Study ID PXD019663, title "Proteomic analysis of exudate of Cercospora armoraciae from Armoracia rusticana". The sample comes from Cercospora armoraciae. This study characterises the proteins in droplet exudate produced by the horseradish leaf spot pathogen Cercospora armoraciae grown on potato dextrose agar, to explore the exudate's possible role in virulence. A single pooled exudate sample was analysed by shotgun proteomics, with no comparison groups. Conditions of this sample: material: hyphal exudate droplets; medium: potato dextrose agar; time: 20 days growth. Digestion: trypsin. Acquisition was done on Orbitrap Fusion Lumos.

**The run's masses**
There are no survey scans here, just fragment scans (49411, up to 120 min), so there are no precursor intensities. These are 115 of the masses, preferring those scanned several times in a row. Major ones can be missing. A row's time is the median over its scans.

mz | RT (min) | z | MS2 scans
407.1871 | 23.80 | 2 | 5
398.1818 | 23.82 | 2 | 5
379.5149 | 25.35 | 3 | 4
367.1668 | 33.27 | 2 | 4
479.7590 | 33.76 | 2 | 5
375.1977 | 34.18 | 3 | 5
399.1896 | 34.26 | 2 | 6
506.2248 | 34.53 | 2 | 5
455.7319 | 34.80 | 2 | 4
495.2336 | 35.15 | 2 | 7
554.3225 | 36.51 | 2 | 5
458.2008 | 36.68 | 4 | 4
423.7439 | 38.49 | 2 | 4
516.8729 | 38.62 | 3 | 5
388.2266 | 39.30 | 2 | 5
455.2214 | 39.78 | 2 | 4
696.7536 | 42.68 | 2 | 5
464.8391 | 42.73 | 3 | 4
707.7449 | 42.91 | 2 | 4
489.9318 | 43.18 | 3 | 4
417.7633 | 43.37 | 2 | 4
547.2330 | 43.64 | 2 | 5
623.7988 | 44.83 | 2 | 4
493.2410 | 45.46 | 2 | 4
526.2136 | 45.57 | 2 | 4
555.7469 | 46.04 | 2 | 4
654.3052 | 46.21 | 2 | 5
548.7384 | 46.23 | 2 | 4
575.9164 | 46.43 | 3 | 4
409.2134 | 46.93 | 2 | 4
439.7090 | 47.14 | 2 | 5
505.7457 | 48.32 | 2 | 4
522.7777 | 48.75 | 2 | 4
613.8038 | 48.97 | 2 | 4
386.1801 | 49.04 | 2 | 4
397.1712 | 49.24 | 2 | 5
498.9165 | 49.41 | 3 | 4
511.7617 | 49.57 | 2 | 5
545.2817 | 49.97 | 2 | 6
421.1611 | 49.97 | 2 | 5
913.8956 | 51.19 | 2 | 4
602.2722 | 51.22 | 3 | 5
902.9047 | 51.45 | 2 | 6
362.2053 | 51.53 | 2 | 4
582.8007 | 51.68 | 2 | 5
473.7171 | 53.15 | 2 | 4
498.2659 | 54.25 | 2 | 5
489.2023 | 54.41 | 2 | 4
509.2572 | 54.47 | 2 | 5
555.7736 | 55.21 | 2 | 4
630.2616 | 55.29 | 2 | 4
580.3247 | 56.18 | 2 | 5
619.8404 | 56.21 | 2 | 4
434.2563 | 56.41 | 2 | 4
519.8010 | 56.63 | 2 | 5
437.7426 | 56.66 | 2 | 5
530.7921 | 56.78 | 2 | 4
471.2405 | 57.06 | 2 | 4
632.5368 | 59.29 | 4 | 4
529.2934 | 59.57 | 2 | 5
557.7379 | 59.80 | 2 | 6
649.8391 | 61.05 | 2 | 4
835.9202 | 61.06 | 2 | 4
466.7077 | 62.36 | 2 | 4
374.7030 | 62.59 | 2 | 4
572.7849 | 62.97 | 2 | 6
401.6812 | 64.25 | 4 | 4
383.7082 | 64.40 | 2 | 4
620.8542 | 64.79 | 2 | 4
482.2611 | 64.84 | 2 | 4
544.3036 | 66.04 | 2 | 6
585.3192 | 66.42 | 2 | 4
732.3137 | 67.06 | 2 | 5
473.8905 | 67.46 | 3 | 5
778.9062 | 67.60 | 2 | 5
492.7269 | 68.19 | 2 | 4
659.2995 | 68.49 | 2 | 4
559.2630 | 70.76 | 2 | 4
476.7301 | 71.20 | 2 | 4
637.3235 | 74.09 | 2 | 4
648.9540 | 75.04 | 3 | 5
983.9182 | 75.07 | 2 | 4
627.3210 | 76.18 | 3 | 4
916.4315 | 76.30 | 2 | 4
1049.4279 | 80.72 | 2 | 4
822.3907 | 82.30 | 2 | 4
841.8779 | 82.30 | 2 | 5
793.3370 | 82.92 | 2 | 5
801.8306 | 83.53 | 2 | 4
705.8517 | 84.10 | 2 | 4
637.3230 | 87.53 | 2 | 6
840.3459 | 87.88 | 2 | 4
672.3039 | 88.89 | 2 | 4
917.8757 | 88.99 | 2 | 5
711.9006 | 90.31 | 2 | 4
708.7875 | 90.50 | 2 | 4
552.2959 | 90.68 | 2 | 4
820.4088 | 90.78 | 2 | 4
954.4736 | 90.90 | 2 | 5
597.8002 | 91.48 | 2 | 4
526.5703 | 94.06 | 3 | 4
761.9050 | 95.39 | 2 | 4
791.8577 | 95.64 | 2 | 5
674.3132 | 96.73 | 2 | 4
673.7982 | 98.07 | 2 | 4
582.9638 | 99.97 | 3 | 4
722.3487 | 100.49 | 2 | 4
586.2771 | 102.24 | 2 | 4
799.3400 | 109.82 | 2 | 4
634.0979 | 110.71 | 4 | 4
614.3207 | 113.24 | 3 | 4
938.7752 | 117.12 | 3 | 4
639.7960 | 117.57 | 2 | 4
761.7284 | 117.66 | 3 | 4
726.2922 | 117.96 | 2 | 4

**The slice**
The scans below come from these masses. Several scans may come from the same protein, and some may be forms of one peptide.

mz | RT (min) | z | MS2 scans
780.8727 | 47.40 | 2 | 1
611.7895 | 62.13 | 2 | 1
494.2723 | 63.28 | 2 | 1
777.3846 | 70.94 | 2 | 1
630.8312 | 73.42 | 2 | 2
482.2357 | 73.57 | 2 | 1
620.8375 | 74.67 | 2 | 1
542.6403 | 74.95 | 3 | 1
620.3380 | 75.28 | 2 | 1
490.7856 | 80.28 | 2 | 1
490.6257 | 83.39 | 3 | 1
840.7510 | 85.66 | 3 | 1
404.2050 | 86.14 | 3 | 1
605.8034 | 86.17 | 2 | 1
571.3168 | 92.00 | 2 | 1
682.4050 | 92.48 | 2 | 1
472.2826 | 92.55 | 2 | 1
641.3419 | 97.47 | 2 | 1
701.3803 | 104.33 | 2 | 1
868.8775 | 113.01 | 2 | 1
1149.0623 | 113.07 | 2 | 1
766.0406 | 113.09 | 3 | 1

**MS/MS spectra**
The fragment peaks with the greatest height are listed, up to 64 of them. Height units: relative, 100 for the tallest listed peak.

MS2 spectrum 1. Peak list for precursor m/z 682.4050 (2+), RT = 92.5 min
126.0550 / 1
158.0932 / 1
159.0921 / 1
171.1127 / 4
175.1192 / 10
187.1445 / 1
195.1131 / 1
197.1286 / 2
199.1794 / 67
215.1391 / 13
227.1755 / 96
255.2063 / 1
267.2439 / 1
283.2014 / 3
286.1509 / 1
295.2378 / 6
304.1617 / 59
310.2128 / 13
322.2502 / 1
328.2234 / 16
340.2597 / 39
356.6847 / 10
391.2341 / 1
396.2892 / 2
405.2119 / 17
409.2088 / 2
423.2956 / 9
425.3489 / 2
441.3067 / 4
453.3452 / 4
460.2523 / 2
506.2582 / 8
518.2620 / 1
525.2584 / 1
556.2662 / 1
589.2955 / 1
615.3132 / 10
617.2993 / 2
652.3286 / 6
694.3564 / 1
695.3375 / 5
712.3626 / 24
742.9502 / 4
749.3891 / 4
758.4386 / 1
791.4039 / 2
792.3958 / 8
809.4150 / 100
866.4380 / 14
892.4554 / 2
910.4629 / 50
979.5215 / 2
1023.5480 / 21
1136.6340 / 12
Call: IILITPPPVDER with an M+1 precursor
Estimated confidence: near certain, 99%
Source protein: Isoamyl acetate-hydrolyzing esterase 1 (CB0940_08677, A0A2G5HNR6, Cercospora beticola)
Ion assignments: 175.1192: y1, 304.1617: y2, 518.2620: y4, 615.3132: y5, 712.3626: y6, 356.6847: y6(2+), 809.4150: y7, 405.2119: y7(2+), 910.4629: y8, 1023.5480: y9, 1136.6340: y10, 227.1755: b2, 340.2597: b3, 453.3452: b4, 158.0932: y1-17, 286.1509: y2-18, 694.3564: y6-18, 695.3375: y6-17, 791.4039: y7-18, 792.3958: y7-17, 892.4554: y8-18, 322.2502: b3-18, 199.1794: a2, 425.3489: a4, 187.1445: internal-IT-28, 195.1131: internal-PP, 197.1286: internal-PV, 215.1391: internal-IT, 310.2128: internal-LIT-18, 328.2234: internal-LIT, 391.2341: internal-PPPV, 409.2088: internal-PPVD, 441.3067: internal-ILIT, 506.2582: internal-PPPVD

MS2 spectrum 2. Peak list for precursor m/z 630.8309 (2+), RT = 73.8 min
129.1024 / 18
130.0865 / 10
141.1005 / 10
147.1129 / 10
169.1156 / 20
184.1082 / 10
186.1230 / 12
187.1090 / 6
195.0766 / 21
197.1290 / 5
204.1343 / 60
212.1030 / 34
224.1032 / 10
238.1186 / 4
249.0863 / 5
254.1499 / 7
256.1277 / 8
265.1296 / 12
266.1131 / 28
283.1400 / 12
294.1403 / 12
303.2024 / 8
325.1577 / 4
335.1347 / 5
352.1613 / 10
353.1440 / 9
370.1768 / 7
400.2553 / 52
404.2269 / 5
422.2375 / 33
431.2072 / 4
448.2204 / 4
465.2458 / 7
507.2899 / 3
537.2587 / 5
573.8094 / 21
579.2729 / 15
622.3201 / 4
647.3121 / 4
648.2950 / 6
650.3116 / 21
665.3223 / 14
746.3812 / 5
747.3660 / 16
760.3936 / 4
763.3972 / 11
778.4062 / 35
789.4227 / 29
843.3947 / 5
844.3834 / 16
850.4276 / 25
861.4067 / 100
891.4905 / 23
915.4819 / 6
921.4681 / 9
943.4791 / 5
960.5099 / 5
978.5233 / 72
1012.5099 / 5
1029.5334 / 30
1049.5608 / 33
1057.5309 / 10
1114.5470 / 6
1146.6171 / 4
Call: NPASLIQDPVGK with a sodium ion in place of a proton (+21.982 Da); the site is not settled
Estimated confidence: very likely, 90%
Source protein: Uncharacterized protein (CKM354_000779000, A0A9P3FEN3, Cercospora kikuchii)
Ion assignments: 147.1129: y1, 204.1343: y2, 303.2024: y3, 400.2553: y4, 537.2587: y5, 665.3223: y6, 778.4062: y7, 891.4905: y8, 978.5233: y9, 1049.5608: y10, 1146.6171: y11, 573.8094: y11(2+), 212.1030: b2, 283.1400: b3, 861.4067: b8, 1057.5309: b10, 1114.5470: b11, 129.1024: y1-18, 130.0865: y1-17, 186.1230: y2-18, 187.1090: y2-17, 647.3121: y6-18, 648.2950: y6-17, 760.3936: y7-18, 960.5099: y9-18, 195.0766: b2-17, 265.1296: b3-18, 266.1131: b3-17, 352.1613: b4-18, 353.1440: b4-17, 465.2458: b5-18, 843.3947: b8-18, 844.3834: b8-17, 184.1082: a2, 1029.5334: a10, 622.3201: precursor-17(2+), 197.1290: internal-PV, 238.1186: internal-PAS-18, 254.1499: internal-PVG, 256.1277: internal-PAS

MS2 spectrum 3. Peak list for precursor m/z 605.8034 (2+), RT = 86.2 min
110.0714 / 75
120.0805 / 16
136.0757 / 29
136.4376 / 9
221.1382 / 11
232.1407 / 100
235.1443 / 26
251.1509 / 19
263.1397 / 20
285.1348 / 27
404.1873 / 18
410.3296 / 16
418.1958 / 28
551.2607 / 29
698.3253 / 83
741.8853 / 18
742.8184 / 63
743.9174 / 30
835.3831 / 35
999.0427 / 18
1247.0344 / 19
Call: VYIHFFGDGR
Estimated confidence: near certain, 99%
Source protein: 2,3-bisphosphoglycerate-independent phosphoglycerate mutase (CKM354_001078700, A0A9P3FJX9, Cercospora kikuchii)
Ion assignments: 232.1407: y2, 404.1873: y4, 551.2607: y5, 698.3253: y6, 835.3831: y7, 418.1958: y7(2+), 263.1397: b2, 235.1443: a2, 251.1509: internal-IH, 285.1348: internal-HF, 110.0714: H immonium, 120.0805: F immonium, 136.0757: Y immonium

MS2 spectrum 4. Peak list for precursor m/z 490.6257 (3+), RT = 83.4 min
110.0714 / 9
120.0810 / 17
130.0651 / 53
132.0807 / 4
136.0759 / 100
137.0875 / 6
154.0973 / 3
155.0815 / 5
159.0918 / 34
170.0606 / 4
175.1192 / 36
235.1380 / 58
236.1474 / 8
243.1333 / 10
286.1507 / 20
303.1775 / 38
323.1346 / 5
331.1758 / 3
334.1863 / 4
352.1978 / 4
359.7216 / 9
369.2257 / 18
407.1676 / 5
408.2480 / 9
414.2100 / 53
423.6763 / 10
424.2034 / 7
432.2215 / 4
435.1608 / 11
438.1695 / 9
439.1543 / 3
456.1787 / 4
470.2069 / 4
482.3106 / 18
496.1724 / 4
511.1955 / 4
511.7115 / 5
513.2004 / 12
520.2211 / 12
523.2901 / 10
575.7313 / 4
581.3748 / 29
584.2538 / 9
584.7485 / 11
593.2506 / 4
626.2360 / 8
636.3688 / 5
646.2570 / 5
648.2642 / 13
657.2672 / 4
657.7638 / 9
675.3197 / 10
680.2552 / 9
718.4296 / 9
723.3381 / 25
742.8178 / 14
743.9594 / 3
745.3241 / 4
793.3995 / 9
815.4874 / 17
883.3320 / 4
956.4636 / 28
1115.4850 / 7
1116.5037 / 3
Call: QALEVLPHVIPPR with an M+1 precursor
Estimated confidence: near certain, 99%
Source protein: Isoamyl acetate-hydrolyzing esterase 1 (CB0940_08677, A0A2G5HNR6, Cercospora beticola)
Ion assignments: 175.1192: y1, 369.2257: y3, 482.3106: y4, 581.3748: y5, 718.4296: y6, 359.7216: y6(2+), 815.4874: y7, 408.2480: y7(2+), 352.1978: y3-17, 523.2901: b5-18, 636.3688: b6-18, 110.0714: H immonium

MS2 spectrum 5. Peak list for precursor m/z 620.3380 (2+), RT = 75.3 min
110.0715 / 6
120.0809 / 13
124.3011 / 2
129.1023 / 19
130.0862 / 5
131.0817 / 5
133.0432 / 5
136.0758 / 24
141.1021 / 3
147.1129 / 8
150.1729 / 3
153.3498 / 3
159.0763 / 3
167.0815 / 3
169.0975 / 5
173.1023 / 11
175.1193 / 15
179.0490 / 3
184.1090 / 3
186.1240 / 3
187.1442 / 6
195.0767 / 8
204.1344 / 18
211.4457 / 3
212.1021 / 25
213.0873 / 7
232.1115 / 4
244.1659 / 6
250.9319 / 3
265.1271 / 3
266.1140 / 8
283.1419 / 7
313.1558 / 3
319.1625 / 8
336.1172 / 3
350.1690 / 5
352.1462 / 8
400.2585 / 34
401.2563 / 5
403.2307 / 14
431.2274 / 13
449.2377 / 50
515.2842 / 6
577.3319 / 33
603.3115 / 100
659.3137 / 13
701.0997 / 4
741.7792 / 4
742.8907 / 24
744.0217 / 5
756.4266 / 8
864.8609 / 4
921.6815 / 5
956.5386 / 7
Call: NPASLIQDPVGK with an M+1 precursor
Estimated confidence: very likely, 90%
Source protein: Uncharacterized protein (CKM354_000779000, A0A9P3FEN3, Cercospora kikuchii)
Ion assignments: 147.1129: y1, 204.1344: y2, 400.2585: y4, 515.2842: y5, 756.4266: y7, 956.5386: y9, 212.1021: b2, 283.1419: b3, 129.1023: y1-18, 130.0862: y1-17, 186.1240: y2-18, 195.0767: b2-17, 265.1271: b3-18, 266.1140: b3-17, 184.1090: a2

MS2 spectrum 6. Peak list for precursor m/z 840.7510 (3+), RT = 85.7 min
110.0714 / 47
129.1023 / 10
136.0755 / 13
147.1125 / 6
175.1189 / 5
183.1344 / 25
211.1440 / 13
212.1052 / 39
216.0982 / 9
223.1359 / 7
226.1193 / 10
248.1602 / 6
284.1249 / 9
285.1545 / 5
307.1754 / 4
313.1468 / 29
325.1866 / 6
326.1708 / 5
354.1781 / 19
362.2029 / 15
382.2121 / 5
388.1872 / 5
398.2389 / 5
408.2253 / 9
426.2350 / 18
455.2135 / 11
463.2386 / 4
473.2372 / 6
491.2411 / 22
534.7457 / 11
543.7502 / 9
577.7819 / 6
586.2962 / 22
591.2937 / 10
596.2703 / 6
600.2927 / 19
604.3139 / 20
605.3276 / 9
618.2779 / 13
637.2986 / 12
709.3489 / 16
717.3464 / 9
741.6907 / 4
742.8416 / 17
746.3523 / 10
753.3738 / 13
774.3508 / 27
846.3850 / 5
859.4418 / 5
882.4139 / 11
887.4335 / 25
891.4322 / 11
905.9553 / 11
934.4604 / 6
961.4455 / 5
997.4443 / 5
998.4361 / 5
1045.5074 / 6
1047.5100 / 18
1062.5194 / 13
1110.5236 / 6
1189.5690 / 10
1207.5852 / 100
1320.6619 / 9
Call: LPNTPGEPQQHIPLDEYVENTK with an M+1 precursor
Estimated confidence: near certain, 99%
Source protein: Isoamyl acetate-hydrolyzing esterase 1 (CB0940_08677, A0A2G5HNR6, Cercospora beticola)
Ion assignments: 147.1125: y1, 248.1602: y2, 362.2029: y3, 491.2411: y4, 753.3738: y6, 882.4139: y7, 997.4443: y8, 1110.5236: y9, 1207.5852: y10, 1320.6619: y11, 905.9553: y15(2+), 1047.5100: y18(2+), 211.1440: b2, 325.1866: b3, 426.2350: b4, 709.3489: b7, 934.4604: b9, 1062.5194: b10, 600.2927: b11(2+), 129.1023: y1-18, 473.2372: y4-18, 1189.5690: y10-18, 307.1754: b3-18, 408.2253: b4-18, 591.2937: b11-18(2+), 398.2389: a4, 216.0982: internal-NT, 226.1193: internal-PQ, 284.1249: internal-PGE, 326.1708: internal-PLD, 354.1781: internal-PQQ, 455.2135: internal-PLDE, 596.2703: internal-PNTPGE, 618.2779: internal-PLDEY, 717.3464: internal-PLDEYV, 110.0714: H immonium, 136.0755: Y immonium

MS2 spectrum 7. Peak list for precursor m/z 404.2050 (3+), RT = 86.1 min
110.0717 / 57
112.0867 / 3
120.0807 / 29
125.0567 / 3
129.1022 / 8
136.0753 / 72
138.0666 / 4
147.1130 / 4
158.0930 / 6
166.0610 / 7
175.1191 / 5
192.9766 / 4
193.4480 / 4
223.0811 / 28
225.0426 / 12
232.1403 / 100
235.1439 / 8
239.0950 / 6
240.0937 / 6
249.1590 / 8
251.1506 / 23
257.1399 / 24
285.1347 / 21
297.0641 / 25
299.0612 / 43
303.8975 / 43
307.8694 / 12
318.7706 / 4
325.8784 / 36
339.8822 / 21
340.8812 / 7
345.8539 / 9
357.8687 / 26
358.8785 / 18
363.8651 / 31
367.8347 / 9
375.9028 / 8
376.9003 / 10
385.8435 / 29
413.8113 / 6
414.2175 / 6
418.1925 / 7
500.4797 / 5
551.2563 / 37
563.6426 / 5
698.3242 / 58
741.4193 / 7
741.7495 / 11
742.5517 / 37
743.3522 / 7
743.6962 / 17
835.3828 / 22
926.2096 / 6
The same neutral mass as scan 3, at another charge and at about the same time. Shared peaks include scan 3's y2, y5, y6, y7 and y7(2+).
Call: VYIHFFGDGR
Estimated confidence: near certain, 98%
Source protein: 2,3-bisphosphoglycerate-independent phosphoglycerate mutase (CKM354_001078700, A0A9P3FJX9, Cercospora kikuchii)
Ion assignments: 175.1191: y1, 232.1403: y2, 551.2563: y5, 698.3242: y6, 835.3828: y7, 418.1925: y7(2+), 158.0930: y1-17, 235.1439: a2, 251.1506: internal-IH, 257.1399: internal-HF-28, 285.1347: internal-HF, 110.0717: H immonium, 112.0867: R-17 immonium, 120.0807: F immonium, 136.0753: Y immonium

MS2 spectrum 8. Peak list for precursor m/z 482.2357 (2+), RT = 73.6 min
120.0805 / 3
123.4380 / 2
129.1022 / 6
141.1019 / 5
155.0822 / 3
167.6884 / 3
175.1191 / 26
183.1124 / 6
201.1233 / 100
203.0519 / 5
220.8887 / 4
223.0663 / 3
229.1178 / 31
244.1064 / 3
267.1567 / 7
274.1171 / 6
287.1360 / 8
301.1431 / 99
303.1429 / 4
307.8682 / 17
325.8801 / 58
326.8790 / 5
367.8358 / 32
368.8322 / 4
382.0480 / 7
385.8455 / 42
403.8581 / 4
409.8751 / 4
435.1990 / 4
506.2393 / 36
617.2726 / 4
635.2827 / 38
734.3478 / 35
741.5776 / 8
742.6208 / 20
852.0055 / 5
Call: DLVEAMER with an M+1 precursor
Estimated confidence: near certain, 99%
Source protein: AB hydrolase-1 domain-containing protein (CKM354_000921700, A0A9P3CX70, Cercospora kikuchii)
Ion assignments: 175.1191: y1, 435.1990: y3, 506.2393: y4, 635.2827: y5, 734.3478: y6, 229.1178: b2, 287.1360: y2-17, 617.2726: y5-18, 201.1233: a2

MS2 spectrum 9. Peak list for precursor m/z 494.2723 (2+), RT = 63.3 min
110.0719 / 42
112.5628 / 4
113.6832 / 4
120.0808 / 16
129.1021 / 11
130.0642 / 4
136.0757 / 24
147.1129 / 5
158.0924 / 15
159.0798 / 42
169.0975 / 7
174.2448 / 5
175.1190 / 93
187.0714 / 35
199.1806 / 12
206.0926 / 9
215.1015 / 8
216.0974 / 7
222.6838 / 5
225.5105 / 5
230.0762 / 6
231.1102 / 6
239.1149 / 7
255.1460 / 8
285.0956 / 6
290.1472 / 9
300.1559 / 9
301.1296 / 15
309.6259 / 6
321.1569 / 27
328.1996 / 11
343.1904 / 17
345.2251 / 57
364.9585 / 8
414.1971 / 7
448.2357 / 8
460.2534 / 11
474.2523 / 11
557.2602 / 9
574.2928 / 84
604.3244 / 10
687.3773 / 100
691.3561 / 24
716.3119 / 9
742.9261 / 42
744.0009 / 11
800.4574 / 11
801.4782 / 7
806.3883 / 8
Call: DAILNDAVR with an M+1 precursor
Estimated confidence: very likely, 90%
Source protein: pyruvate carboxylase (RHO25_012634, A0ABZ0P882, Cercospora beticola)
Ion assignments: 175.1190: y1, 345.2251: y3, 460.2534: y4, 574.2928: y5, 687.3773: y6, 800.4574: y7, 187.0714: b2, 300.1559: b3, 158.0924: y1-17, 328.1996: y3-17, 230.0762: internal-ND, 414.1971: internal-LNDA

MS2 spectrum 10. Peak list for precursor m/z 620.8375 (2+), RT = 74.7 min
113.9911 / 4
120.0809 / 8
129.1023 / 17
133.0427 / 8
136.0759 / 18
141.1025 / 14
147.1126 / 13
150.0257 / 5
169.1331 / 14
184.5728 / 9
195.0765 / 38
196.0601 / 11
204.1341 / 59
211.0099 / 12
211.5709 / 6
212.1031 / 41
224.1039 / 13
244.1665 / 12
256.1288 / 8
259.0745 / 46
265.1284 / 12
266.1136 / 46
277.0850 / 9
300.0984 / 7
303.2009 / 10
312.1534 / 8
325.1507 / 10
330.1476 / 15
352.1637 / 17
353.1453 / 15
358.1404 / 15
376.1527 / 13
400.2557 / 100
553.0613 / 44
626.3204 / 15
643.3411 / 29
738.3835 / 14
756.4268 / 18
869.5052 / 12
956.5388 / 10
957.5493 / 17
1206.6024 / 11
Call: NPASLIQDPVGK with an M+2 precursor
Estimated confidence: very likely, 90%
Source protein: Uncharacterized protein (CKM354_000779000, A0A9P3FEN3, Cercospora kikuchii)
Ion assignments: 147.1126: y1, 204.1341: y2, 303.2009: y3, 400.2557: y4, 643.3411: y6, 756.4268: y7, 869.5052: y8, 956.5388: y9, 212.1031: b2, 129.1023: y1-18, 626.3204: y6-17, 195.0765: b2-17, 265.1284: b3-18, 266.1136: b3-17, 352.1637: b4-18, 353.1453: b4-17, 256.1288: internal-PAS, 312.1534: internal-DPV, 957.5493: y9 13C

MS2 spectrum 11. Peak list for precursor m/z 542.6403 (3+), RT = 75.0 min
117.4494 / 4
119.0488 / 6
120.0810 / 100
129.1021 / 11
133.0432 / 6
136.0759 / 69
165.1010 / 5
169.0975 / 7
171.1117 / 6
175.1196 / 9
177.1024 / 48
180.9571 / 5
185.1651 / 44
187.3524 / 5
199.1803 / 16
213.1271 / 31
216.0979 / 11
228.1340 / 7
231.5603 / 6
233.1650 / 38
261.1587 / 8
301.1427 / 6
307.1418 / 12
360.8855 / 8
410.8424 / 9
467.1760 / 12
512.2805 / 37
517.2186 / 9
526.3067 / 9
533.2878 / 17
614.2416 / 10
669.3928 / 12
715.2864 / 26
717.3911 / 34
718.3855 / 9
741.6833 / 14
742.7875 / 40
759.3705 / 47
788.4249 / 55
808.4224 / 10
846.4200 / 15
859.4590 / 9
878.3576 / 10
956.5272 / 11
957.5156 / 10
Call: VLLGATNPAASSPGTIR with an M+1 precursor
Estimated confidence: likely, 80%
Source protein: Nucleoside diphosphate kinase (CKM354_001122600, A0A9P3FHW3, Cercospora kikuchii), if the peptide is right
Ion assignments: 175.1196: y1, 717.3911: y7, 788.4249: y8, 859.4590: y9, 956.5272: y10, 669.3928: b7, 526.3067: y5-17, 185.1651: a2

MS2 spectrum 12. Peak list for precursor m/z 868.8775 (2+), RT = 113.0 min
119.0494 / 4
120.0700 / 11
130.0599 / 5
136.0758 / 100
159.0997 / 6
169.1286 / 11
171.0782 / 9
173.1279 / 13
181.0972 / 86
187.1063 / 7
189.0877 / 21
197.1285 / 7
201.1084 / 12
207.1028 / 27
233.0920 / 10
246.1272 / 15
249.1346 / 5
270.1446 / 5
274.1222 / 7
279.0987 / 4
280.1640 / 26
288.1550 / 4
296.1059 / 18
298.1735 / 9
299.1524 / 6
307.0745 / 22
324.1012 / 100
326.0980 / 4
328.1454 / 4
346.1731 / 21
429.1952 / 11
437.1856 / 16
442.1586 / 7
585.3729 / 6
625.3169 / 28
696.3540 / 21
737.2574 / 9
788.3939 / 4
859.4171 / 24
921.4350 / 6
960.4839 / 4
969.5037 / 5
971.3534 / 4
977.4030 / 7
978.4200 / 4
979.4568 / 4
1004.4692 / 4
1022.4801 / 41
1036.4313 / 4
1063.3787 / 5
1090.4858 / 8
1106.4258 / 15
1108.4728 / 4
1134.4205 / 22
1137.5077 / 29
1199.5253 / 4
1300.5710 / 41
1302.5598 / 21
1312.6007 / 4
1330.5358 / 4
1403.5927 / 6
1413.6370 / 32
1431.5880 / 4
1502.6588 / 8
Call: YC[+57.0215]LYDYYTPVTVSA and a sodium ion in place of a proton (+21.982 Da), position not fixed by the fragments
Estimated confidence: toss-up, 40%
Source protein: Uncharacterized protein (CKM354_000779000, A0A9P3FEN3, Cercospora kikuchii), if the peptide is right
Ion assignments: 1137.5077: y10, 1300.5710: y11, 324.1012: b2, 437.1856: b3, 737.2574: b5, 1063.3787: b7, 296.1059: a2, 270.1446: internal-TVS-18, 280.1640: internal-TPV-18, 288.1550: internal-TVS, 298.1735: internal-TPV, 136.0758: Y immonium

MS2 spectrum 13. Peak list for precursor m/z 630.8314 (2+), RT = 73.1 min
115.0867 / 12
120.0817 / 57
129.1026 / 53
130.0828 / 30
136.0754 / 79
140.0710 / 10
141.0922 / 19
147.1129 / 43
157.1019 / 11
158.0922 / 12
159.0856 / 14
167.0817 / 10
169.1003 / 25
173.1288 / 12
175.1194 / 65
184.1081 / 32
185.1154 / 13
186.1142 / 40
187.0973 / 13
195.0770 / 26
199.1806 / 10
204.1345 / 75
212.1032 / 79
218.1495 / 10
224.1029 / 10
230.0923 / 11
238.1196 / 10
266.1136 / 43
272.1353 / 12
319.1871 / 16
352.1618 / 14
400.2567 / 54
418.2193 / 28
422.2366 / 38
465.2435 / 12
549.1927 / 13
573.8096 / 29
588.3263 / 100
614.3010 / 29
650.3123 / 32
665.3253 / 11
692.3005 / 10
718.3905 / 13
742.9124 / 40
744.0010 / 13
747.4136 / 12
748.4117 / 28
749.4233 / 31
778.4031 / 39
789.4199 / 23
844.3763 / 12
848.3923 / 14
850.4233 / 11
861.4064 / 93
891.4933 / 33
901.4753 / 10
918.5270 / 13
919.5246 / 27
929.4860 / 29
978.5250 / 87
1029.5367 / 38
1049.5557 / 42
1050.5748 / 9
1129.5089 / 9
The same precursor as scan 2. Recurring here: that scan's y2, y4, y6, y7, y8, y9, y10 and y11(2+).
Call: NPASLIQDPVGK and a sodium ion in place of a proton (+21.982 Da), position not fixed by the fragments
Estimated confidence: very likely, 90%
Source protein: Uncharacterized protein (CKM354_000779000, A0A9P3FEN3, Cercospora kikuchii)
Ion assignments: 147.1129: y1, 204.1345: y2, 400.2567: y4, 665.3253: y6, 778.4031: y7, 891.4933: y8, 978.5250: y9, 1049.5557: y10, 573.8096: y11(2+), 212.1032: b2, 861.4064: b8, 129.1026: y1-18, 195.0770: b2-17, 266.1136: b3-17, 352.1618: b4-18, 465.2435: b5-18, 844.3763: b8-17, 184.1081: a2

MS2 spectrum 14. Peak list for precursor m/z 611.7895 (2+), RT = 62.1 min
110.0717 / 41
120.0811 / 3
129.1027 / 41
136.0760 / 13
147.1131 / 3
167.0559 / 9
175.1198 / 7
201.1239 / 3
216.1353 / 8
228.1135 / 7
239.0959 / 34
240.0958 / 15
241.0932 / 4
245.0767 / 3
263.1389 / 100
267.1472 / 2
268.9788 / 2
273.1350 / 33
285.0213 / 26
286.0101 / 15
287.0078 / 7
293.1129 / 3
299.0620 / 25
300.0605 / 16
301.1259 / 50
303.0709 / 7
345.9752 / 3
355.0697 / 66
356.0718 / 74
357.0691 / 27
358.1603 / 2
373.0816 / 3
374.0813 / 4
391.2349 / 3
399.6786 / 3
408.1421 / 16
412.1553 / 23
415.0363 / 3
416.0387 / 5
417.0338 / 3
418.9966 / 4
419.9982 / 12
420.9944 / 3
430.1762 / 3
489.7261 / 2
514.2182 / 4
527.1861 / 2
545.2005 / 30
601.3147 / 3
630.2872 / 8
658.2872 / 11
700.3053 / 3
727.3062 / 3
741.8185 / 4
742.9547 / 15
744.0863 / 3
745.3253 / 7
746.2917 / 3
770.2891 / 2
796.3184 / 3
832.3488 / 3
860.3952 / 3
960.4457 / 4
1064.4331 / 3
Call: HYEDLSSKPF
Estimated confidence: near certain, 99%
Source protein: Nucleoside diphosphate kinase (CKM354_001122600, A0A9P3FHW3, Cercospora kikuchii)
Ion assignments: 263.1389: y2, 391.2349: y3, 301.1259: b2, 430.1762: b3, 545.2005: b4, 658.2872: b5, 745.3253: b6, 832.3488: b7, 960.4457: b8, 412.1553: b3-18, 527.1861: b4-18, 727.3062: b6-18, 273.1350: a2, 630.2872: a5, 358.1603: internal-EDL, 408.1421: internal-YED, 110.0717: H immonium, 120.0811: F immonium, 136.0760: Y immonium

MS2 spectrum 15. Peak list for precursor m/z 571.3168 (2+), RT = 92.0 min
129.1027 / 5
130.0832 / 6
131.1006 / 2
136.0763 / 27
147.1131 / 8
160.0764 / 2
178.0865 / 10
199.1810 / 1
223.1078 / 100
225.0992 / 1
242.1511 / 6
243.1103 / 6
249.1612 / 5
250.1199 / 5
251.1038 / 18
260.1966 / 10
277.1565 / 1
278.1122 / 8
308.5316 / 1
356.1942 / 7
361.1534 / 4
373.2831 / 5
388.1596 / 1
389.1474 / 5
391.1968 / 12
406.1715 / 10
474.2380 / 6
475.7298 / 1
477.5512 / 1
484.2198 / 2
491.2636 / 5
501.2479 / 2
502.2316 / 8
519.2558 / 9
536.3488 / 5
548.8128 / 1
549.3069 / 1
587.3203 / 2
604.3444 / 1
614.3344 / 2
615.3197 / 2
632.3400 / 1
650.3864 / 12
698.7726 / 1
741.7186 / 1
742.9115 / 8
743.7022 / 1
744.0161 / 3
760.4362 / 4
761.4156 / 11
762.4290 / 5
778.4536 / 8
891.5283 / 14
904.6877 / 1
Call: SYLQNYLLK
Estimated confidence: near certain, 99%
Source protein: beta-glucosidase (CKM354_000359100, A0A9P3CKN1, Cercospora kikuchii)
Ion assignments: 147.1131: y1, 260.1966: y2, 373.2831: y3, 536.3488: y4, 650.3864: y5, 778.4536: y6, 891.5283: y7, 251.1038: b2, 129.1027: y1-18, 761.4156: y6-17, 474.2380: b4-18, 223.1078: a2, 242.1511: internal-LQ, 243.1103: internal-QN, 249.1612: internal-YL-28, 250.1199: internal-NY-28, 277.1565: internal-YL, 278.1122: internal-NY, 356.1942: internal-LQN, 391.1968: internal-NYL, 406.1715: internal-QNY, 519.2558: internal-YLQN, 136.0763: Y immonium

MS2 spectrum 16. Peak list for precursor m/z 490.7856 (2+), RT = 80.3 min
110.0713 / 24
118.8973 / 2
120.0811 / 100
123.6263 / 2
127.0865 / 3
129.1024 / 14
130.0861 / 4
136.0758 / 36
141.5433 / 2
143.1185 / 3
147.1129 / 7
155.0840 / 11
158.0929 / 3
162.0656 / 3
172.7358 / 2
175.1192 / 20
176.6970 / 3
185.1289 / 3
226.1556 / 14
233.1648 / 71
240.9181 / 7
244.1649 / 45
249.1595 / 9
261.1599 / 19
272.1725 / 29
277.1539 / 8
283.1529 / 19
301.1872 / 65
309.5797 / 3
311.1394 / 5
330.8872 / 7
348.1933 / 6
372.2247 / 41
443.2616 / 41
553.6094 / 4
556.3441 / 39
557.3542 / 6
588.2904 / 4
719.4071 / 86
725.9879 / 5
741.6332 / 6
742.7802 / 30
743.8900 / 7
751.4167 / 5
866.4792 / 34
Call: IFYLAAGPK with an M+1 precursor
Estimated confidence: near certain, 99%
Source protein: AB hydrolase-1 domain-containing protein (CKM354_000921700, A0A9P3CX70, Cercospora kikuchii)
Ion assignments: 147.1129: y1, 244.1649: y2, 301.1872: y3, 372.2247: y4, 443.2616: y5, 556.3441: y6, 719.4071: y7, 866.4792: y8, 261.1599: b2, 129.1024: y1-18, 130.0861: y1-17, 226.1556: y2-18, 233.1648: a2, 185.1289: internal-LA, 249.1595: internal-YL-28, 277.1539: internal-YL, 311.1394: internal-FY, 348.1933: internal-YLA, 120.0811: F immonium, 136.0758: Y immonium

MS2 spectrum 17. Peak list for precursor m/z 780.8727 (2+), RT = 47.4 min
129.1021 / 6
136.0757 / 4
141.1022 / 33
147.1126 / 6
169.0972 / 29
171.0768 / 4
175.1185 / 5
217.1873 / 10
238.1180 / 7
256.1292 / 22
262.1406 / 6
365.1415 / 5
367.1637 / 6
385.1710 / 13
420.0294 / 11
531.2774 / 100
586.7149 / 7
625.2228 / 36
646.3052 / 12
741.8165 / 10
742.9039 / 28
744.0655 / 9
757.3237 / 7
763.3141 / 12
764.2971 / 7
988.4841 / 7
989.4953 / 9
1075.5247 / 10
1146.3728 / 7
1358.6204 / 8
Call: PASETSTIQDPTADK
Estimated confidence: near certain, 99%
Source protein: Succinate dehydrogenase [ubiquinone] iron-sulfur subunit, mitochondrial (sdhB, A0A7G8KU49, Cercospora kikuchii)
Ion assignments: 147.1126: y1, 262.1406: y2, 531.2774: y5, 646.3052: y6, 988.4841: y9, 1075.5247: y10, 169.0972: b2, 256.1292: b3, 385.1710: b4, 129.1021: y1-18, 238.1180: b3-18, 367.1637: b4-18, 141.1022: a2

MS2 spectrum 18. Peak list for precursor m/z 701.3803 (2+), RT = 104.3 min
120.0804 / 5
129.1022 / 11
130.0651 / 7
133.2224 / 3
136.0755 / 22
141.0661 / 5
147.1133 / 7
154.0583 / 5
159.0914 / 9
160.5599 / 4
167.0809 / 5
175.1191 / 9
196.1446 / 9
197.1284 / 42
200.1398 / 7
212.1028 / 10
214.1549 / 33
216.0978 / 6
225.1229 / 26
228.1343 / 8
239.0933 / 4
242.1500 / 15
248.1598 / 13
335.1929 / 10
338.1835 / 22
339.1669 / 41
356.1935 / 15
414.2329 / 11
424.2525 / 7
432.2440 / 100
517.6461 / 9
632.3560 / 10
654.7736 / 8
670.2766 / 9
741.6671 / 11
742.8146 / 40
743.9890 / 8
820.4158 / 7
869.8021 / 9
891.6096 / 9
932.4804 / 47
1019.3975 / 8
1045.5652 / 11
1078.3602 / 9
Call: QLNIGGWSLPSTK with an M+1 precursor
Estimated confidence: near certain, 99%
Source protein: WSC domain-containing protein (CKM354_000115300, A0A9P3CA77, Cercospora kikuchii)
Ion assignments: 147.1133: y1, 248.1598: y2, 335.1929: y3, 432.2440: y4, 632.3560: y6, 932.4804: y9, 1045.5652: y10, 242.1500: b2, 356.1935: b3, 129.1022: y1-18, 414.2329: y4-18, 225.1229: b2-17, 338.1835: b3-18, 339.1669: b3-17, 214.1549: a2, 200.1398: internal-LN-28, 228.1343: internal-LN, 159.0914: W immonium

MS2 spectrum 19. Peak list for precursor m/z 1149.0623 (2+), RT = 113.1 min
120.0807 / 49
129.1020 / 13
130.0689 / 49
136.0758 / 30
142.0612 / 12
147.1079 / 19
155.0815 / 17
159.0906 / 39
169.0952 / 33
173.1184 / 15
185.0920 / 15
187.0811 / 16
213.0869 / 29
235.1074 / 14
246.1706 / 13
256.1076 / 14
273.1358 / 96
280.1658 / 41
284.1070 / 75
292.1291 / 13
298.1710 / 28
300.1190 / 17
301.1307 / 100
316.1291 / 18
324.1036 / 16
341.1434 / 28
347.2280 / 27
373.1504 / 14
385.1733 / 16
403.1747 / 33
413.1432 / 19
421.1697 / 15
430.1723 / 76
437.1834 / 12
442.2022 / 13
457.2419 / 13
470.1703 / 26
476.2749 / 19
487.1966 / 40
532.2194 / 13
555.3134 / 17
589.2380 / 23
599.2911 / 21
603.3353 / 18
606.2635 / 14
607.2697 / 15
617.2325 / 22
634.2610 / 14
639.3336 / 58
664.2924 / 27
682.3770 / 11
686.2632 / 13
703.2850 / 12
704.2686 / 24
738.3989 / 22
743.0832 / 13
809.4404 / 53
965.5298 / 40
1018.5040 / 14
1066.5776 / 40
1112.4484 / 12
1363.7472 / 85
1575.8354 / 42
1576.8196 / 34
Call: NWEGFSPDPSLTGVAVYETVK with an M+1 precursor
Estimated confidence: near certain, 99%
Source protein: beta-glucosidase (CKM354_000359100, A0A9P3CKN1, Cercospora kikuchii)
Ion assignments: 347.2280: y3, 476.2749: y4, 639.3336: y5, 738.3989: y6, 809.4404: y7, 965.5298: y9, 1066.5776: y10, 1363.7472: y13, 682.3770: y13(2+), 1575.8354: y15, 301.1307: b2, 430.1723: b3, 487.1966: b4, 634.2610: b5, 129.1020: y1-18, 284.1070: b2-17, 413.1432: b3-17, 470.1703: b4-17, 617.2325: b5-17, 703.2850: b6-18, 704.2686: b6-17, 273.1358: a2, 606.2635: a5, 185.0920: internal-SP, 213.0869: internal-PD, 235.1074: internal-FS, 292.1291: internal-GFS, 300.1190: internal-SPD, 316.1291: internal-WE, 373.1504: internal-WEG, 421.1697: internal-EGFS, 555.3134: internal-PSLTGV, 120.0807: F immonium, 136.0758: Y immonium, 159.0906: W immonium, 607.2697: a5 13C

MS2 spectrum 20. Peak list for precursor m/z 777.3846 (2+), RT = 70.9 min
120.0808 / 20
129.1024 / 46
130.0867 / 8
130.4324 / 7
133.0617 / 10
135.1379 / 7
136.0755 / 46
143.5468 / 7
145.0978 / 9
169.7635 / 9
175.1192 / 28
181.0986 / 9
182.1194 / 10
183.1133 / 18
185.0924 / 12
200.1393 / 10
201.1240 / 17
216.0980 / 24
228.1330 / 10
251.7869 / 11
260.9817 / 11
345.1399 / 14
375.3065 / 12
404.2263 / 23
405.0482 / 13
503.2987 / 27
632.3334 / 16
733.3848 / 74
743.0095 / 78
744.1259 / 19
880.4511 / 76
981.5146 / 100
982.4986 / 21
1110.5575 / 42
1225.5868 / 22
Call: GAVTNETFTEVTQR with an M+1 precursor
Estimated confidence: near certain, 98%
Source protein: 60S ribosomal protein L27 (CKM354_001189500, A0A9P3CTW9, Cercospora kikuchii)
Ion assignments: 175.1192: y1, 404.2263: y3, 503.2987: y4, 632.3334: y5, 733.3848: y6, 880.4511: y7, 981.5146: y8, 1110.5575: y9, 228.1330: b3, 200.1393: a3, 183.1133: internal-VT-18, 201.1240: internal-VT, 216.0980: internal-TN, 345.1399: internal-TNE, 120.0808: F immonium

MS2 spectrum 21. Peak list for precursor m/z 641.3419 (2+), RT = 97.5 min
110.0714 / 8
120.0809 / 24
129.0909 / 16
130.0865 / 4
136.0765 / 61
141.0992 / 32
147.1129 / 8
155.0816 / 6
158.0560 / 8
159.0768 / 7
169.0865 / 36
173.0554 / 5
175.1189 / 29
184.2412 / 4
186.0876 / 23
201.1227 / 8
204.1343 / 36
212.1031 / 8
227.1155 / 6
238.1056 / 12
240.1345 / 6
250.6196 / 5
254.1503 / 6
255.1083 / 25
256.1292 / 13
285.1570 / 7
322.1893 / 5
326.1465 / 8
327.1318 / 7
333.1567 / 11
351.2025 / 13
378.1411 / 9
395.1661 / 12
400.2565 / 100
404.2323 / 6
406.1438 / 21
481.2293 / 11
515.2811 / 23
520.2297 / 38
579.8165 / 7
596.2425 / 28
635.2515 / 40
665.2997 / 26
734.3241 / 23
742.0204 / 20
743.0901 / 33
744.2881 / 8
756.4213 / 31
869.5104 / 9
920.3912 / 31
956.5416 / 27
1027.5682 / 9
Against scan 13, this peptide measures about 21.02 Da heavier. The peaks in common include scan 13's y1, y2 and y4.
Call: [+43.0058]-NPASLIQDPVGK
Estimated confidence: very likely, 85%
Source protein: Uncharacterized protein (CKM354_000779000, A0A9P3FEN3, Cercospora kikuchii)
Ion assignments: 147.1129: y1, 204.1343: y2, 400.2565: y4, 515.2811: y5, 756.4213: y7, 869.5104: y8, 956.5416: y9, 1027.5682: y10, 158.0560: b1, 255.1083: b2, 326.1465: b3, 130.0865: y1-17, 395.1661: b4-18, 227.1155: a2, 254.1503: internal-PVG, 256.1292: internal-PAS

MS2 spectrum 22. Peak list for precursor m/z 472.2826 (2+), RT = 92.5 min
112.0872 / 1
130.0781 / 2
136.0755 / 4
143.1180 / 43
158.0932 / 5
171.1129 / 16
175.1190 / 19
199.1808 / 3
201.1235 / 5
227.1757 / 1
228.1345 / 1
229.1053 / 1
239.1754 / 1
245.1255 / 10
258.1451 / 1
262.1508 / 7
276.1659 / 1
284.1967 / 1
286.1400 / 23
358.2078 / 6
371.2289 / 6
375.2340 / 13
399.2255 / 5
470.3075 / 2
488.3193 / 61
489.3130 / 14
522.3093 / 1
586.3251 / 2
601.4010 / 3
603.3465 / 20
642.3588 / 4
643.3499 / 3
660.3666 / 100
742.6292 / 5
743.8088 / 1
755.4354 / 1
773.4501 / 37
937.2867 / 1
Call: GLIGDIISR
Estimated confidence: near certain, 99%
Source protein: Nucleoside diphosphate kinase (CKM354_001122600, A0A9P3FHW3, Cercospora kikuchii)
Ion assignments: 175.1190: y1, 262.1508: y2, 375.2340: y3, 488.3193: y4, 603.3465: y5, 660.3666: y6, 773.4501: y7, 171.1129: b2, 284.1967: b3, 158.0932: y1-17, 245.1255: y2-17, 358.2078: y3-17, 470.3075: y4-18, 586.3251: y5-17, 642.3588: y6-18, 755.4354: y7-18, 143.1180: a2, 199.1808: internal-LI-28, 201.1235: internal-IS, 227.1757: internal-LI, 286.1400: internal-IGD, 399.2255: internal-LIGD, 112.0872: R-17 immonium

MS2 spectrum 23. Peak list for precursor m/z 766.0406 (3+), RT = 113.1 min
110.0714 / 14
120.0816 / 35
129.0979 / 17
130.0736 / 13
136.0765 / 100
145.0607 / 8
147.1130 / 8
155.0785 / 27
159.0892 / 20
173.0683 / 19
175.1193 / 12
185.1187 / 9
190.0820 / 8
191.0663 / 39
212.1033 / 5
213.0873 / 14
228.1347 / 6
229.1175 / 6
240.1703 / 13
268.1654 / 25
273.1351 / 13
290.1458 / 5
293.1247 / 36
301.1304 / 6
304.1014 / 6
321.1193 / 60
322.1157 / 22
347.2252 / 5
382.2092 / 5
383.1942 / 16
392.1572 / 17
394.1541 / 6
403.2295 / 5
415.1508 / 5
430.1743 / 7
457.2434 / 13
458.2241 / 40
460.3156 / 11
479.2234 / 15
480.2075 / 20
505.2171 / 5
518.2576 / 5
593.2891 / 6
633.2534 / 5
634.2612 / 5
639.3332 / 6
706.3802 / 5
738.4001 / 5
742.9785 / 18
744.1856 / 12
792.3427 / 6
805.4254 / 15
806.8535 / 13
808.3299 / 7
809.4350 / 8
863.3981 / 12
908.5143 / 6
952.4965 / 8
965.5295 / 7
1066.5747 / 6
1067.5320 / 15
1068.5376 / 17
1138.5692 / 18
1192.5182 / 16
Call: NWEGFSPDPSLTGVAVYETVK
Estimated confidence: near certain, 98%
Source protein: beta-glucosidase (CKM354_000359100, A0A9P3CKN1, Cercospora kikuchii)
Ion assignments: 147.1130: y1, 347.2252: y3, 639.3332: y5, 738.4001: y6, 809.4350: y7, 908.5143: y8, 965.5295: y9, 1066.5747: y10, 301.1304: b2, 430.1743: b3, 634.2612: b5, 273.1351: a2, 228.1347: internal-GVA, 120.0816: F immonium, 136.0765: Y immonium, 159.0892: W immonium

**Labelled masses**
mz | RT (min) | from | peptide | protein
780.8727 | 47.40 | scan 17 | PASETSTIQDPTADK | sdhB
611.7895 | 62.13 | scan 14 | HYEDLSSKPF | Nucleoside diphosphate kinase (A0A9P3FHW3)
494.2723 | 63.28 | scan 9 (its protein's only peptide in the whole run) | DAILNDAVR with an M+1 precursor | pyruvate carboxylase (A0ABZ0P882) (rests on one peptide)
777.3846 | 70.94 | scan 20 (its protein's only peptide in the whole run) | GAVTNETFTEVTQR with an M+1 precursor | 60S ribosomal protein L27 (A0A9P3CTW9) (rests on one peptide)
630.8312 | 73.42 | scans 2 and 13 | NPASLIQDPVGK + a sodium ion in place of a proton (+21.982 Da) (site open) | Uncharacterized protein (A0A9P3FEN3)
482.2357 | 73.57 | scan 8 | DLVEAMER with an M+1 precursor | AB hydrolase-1 domain-containing protein (A0A9P3CX70)
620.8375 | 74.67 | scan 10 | NPASLIQDPVGK with an M+2 precursor | Uncharacterized protein (A0A9P3FEN3)
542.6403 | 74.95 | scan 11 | VLLGATNPAASSPGTIR with an M+1 precursor (uncertain) | Nucleoside diphosphate kinase (A0A9P3FHW3), if the peptide is right
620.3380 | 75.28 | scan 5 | NPASLIQDPVGK with an M+1 precursor | Uncharacterized protein (A0A9P3FEN3)
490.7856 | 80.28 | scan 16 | IFYLAAGPK with an M+1 precursor | AB hydrolase-1 domain-containing protein (A0A9P3CX70)
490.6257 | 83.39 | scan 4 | QALEVLPHVIPPR with an M+1 precursor | Isoamyl acetate-hydrolyzing esterase 1 (A0A2G5HNR6)
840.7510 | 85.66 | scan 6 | LPNTPGEPQQHIPLDEYVENTK with an M+1 precursor | Isoamyl acetate-hydrolyzing esterase 1 (A0A2G5HNR6)
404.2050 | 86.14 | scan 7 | VYIHFFGDGR | 2,3-bisphosphoglycerate-independent phosphoglycerate mutase (A0A9P3FJX9)
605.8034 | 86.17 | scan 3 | VYIHFFGDGR | 2,3-bisphosphoglycerate-independent phosphoglycerate mutase (A0A9P3FJX9)
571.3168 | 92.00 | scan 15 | SYLQNYLLK | beta-glucosidase (A0A9P3CKN1)
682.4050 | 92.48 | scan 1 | IILITPPPVDER with an M+1 precursor | Isoamyl acetate-hydrolyzing esterase 1 (A0A2G5HNR6)
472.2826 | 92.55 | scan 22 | GLIGDIISR | Nucleoside diphosphate kinase (A0A9P3FHW3)
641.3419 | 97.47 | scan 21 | [+43.0058]-NPASLIQDPVGK | Uncharacterized protein (A0A9P3FEN3)
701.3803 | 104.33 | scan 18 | QLNIGGWSLPSTK with an M+1 precursor | WSC domain-containing protein (A0A9P3CA77)
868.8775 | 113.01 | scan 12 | YC[+57.0215]LYDYYTPVTVSA with a sodium ion in place of a proton (+21.982 Da); the site is not settled (only a guess) | Uncharacterized protein (A0A9P3FEN3), if the peptide is right
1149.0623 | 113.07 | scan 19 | NWEGFSPDPSLTGVAVYETVK with an M+1 precursor | beta-glucosidase (A0A9P3CKN1)
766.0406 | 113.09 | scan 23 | NWEGFSPDPSLTGVAVYETVK | beta-glucosidase (A0A9P3CKN1)

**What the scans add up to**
- Scans 1, 4 and 6: 3 peptides of Isoamyl acetate-hydrolyzing esterase 1 (CB0940_08677, A0A2G5HNR6, Cercospora beticola). These scans cover residues 72-84, 103-124 and 140-151 of its 280 residues.
- Scans 8 and 16: 2 peptides of AB hydrolase-1 domain-containing protein (CKM354_000921700, A0A9P3CX70, Cercospora kikuchii). These scans cover residues 18-26 and 241-248 of its 360 residues.
- Scans 14 and 22: 2 peptides of Nucleoside diphosphate kinase (CKM354_001122600, A0A9P3FHW3, Cercospora kikuchii). These scans cover residues 53-61 and 85-94 of its 187 residues. Scan 11 may belong here too.
- Scans 15, 19 and 23: 2 peptides of beta-glucosidase (CKM354_000359100, A0A9P3CKN1, Cercospora kikuchii). These scans cover residues 167-187 and 264-272 of its 875 residues.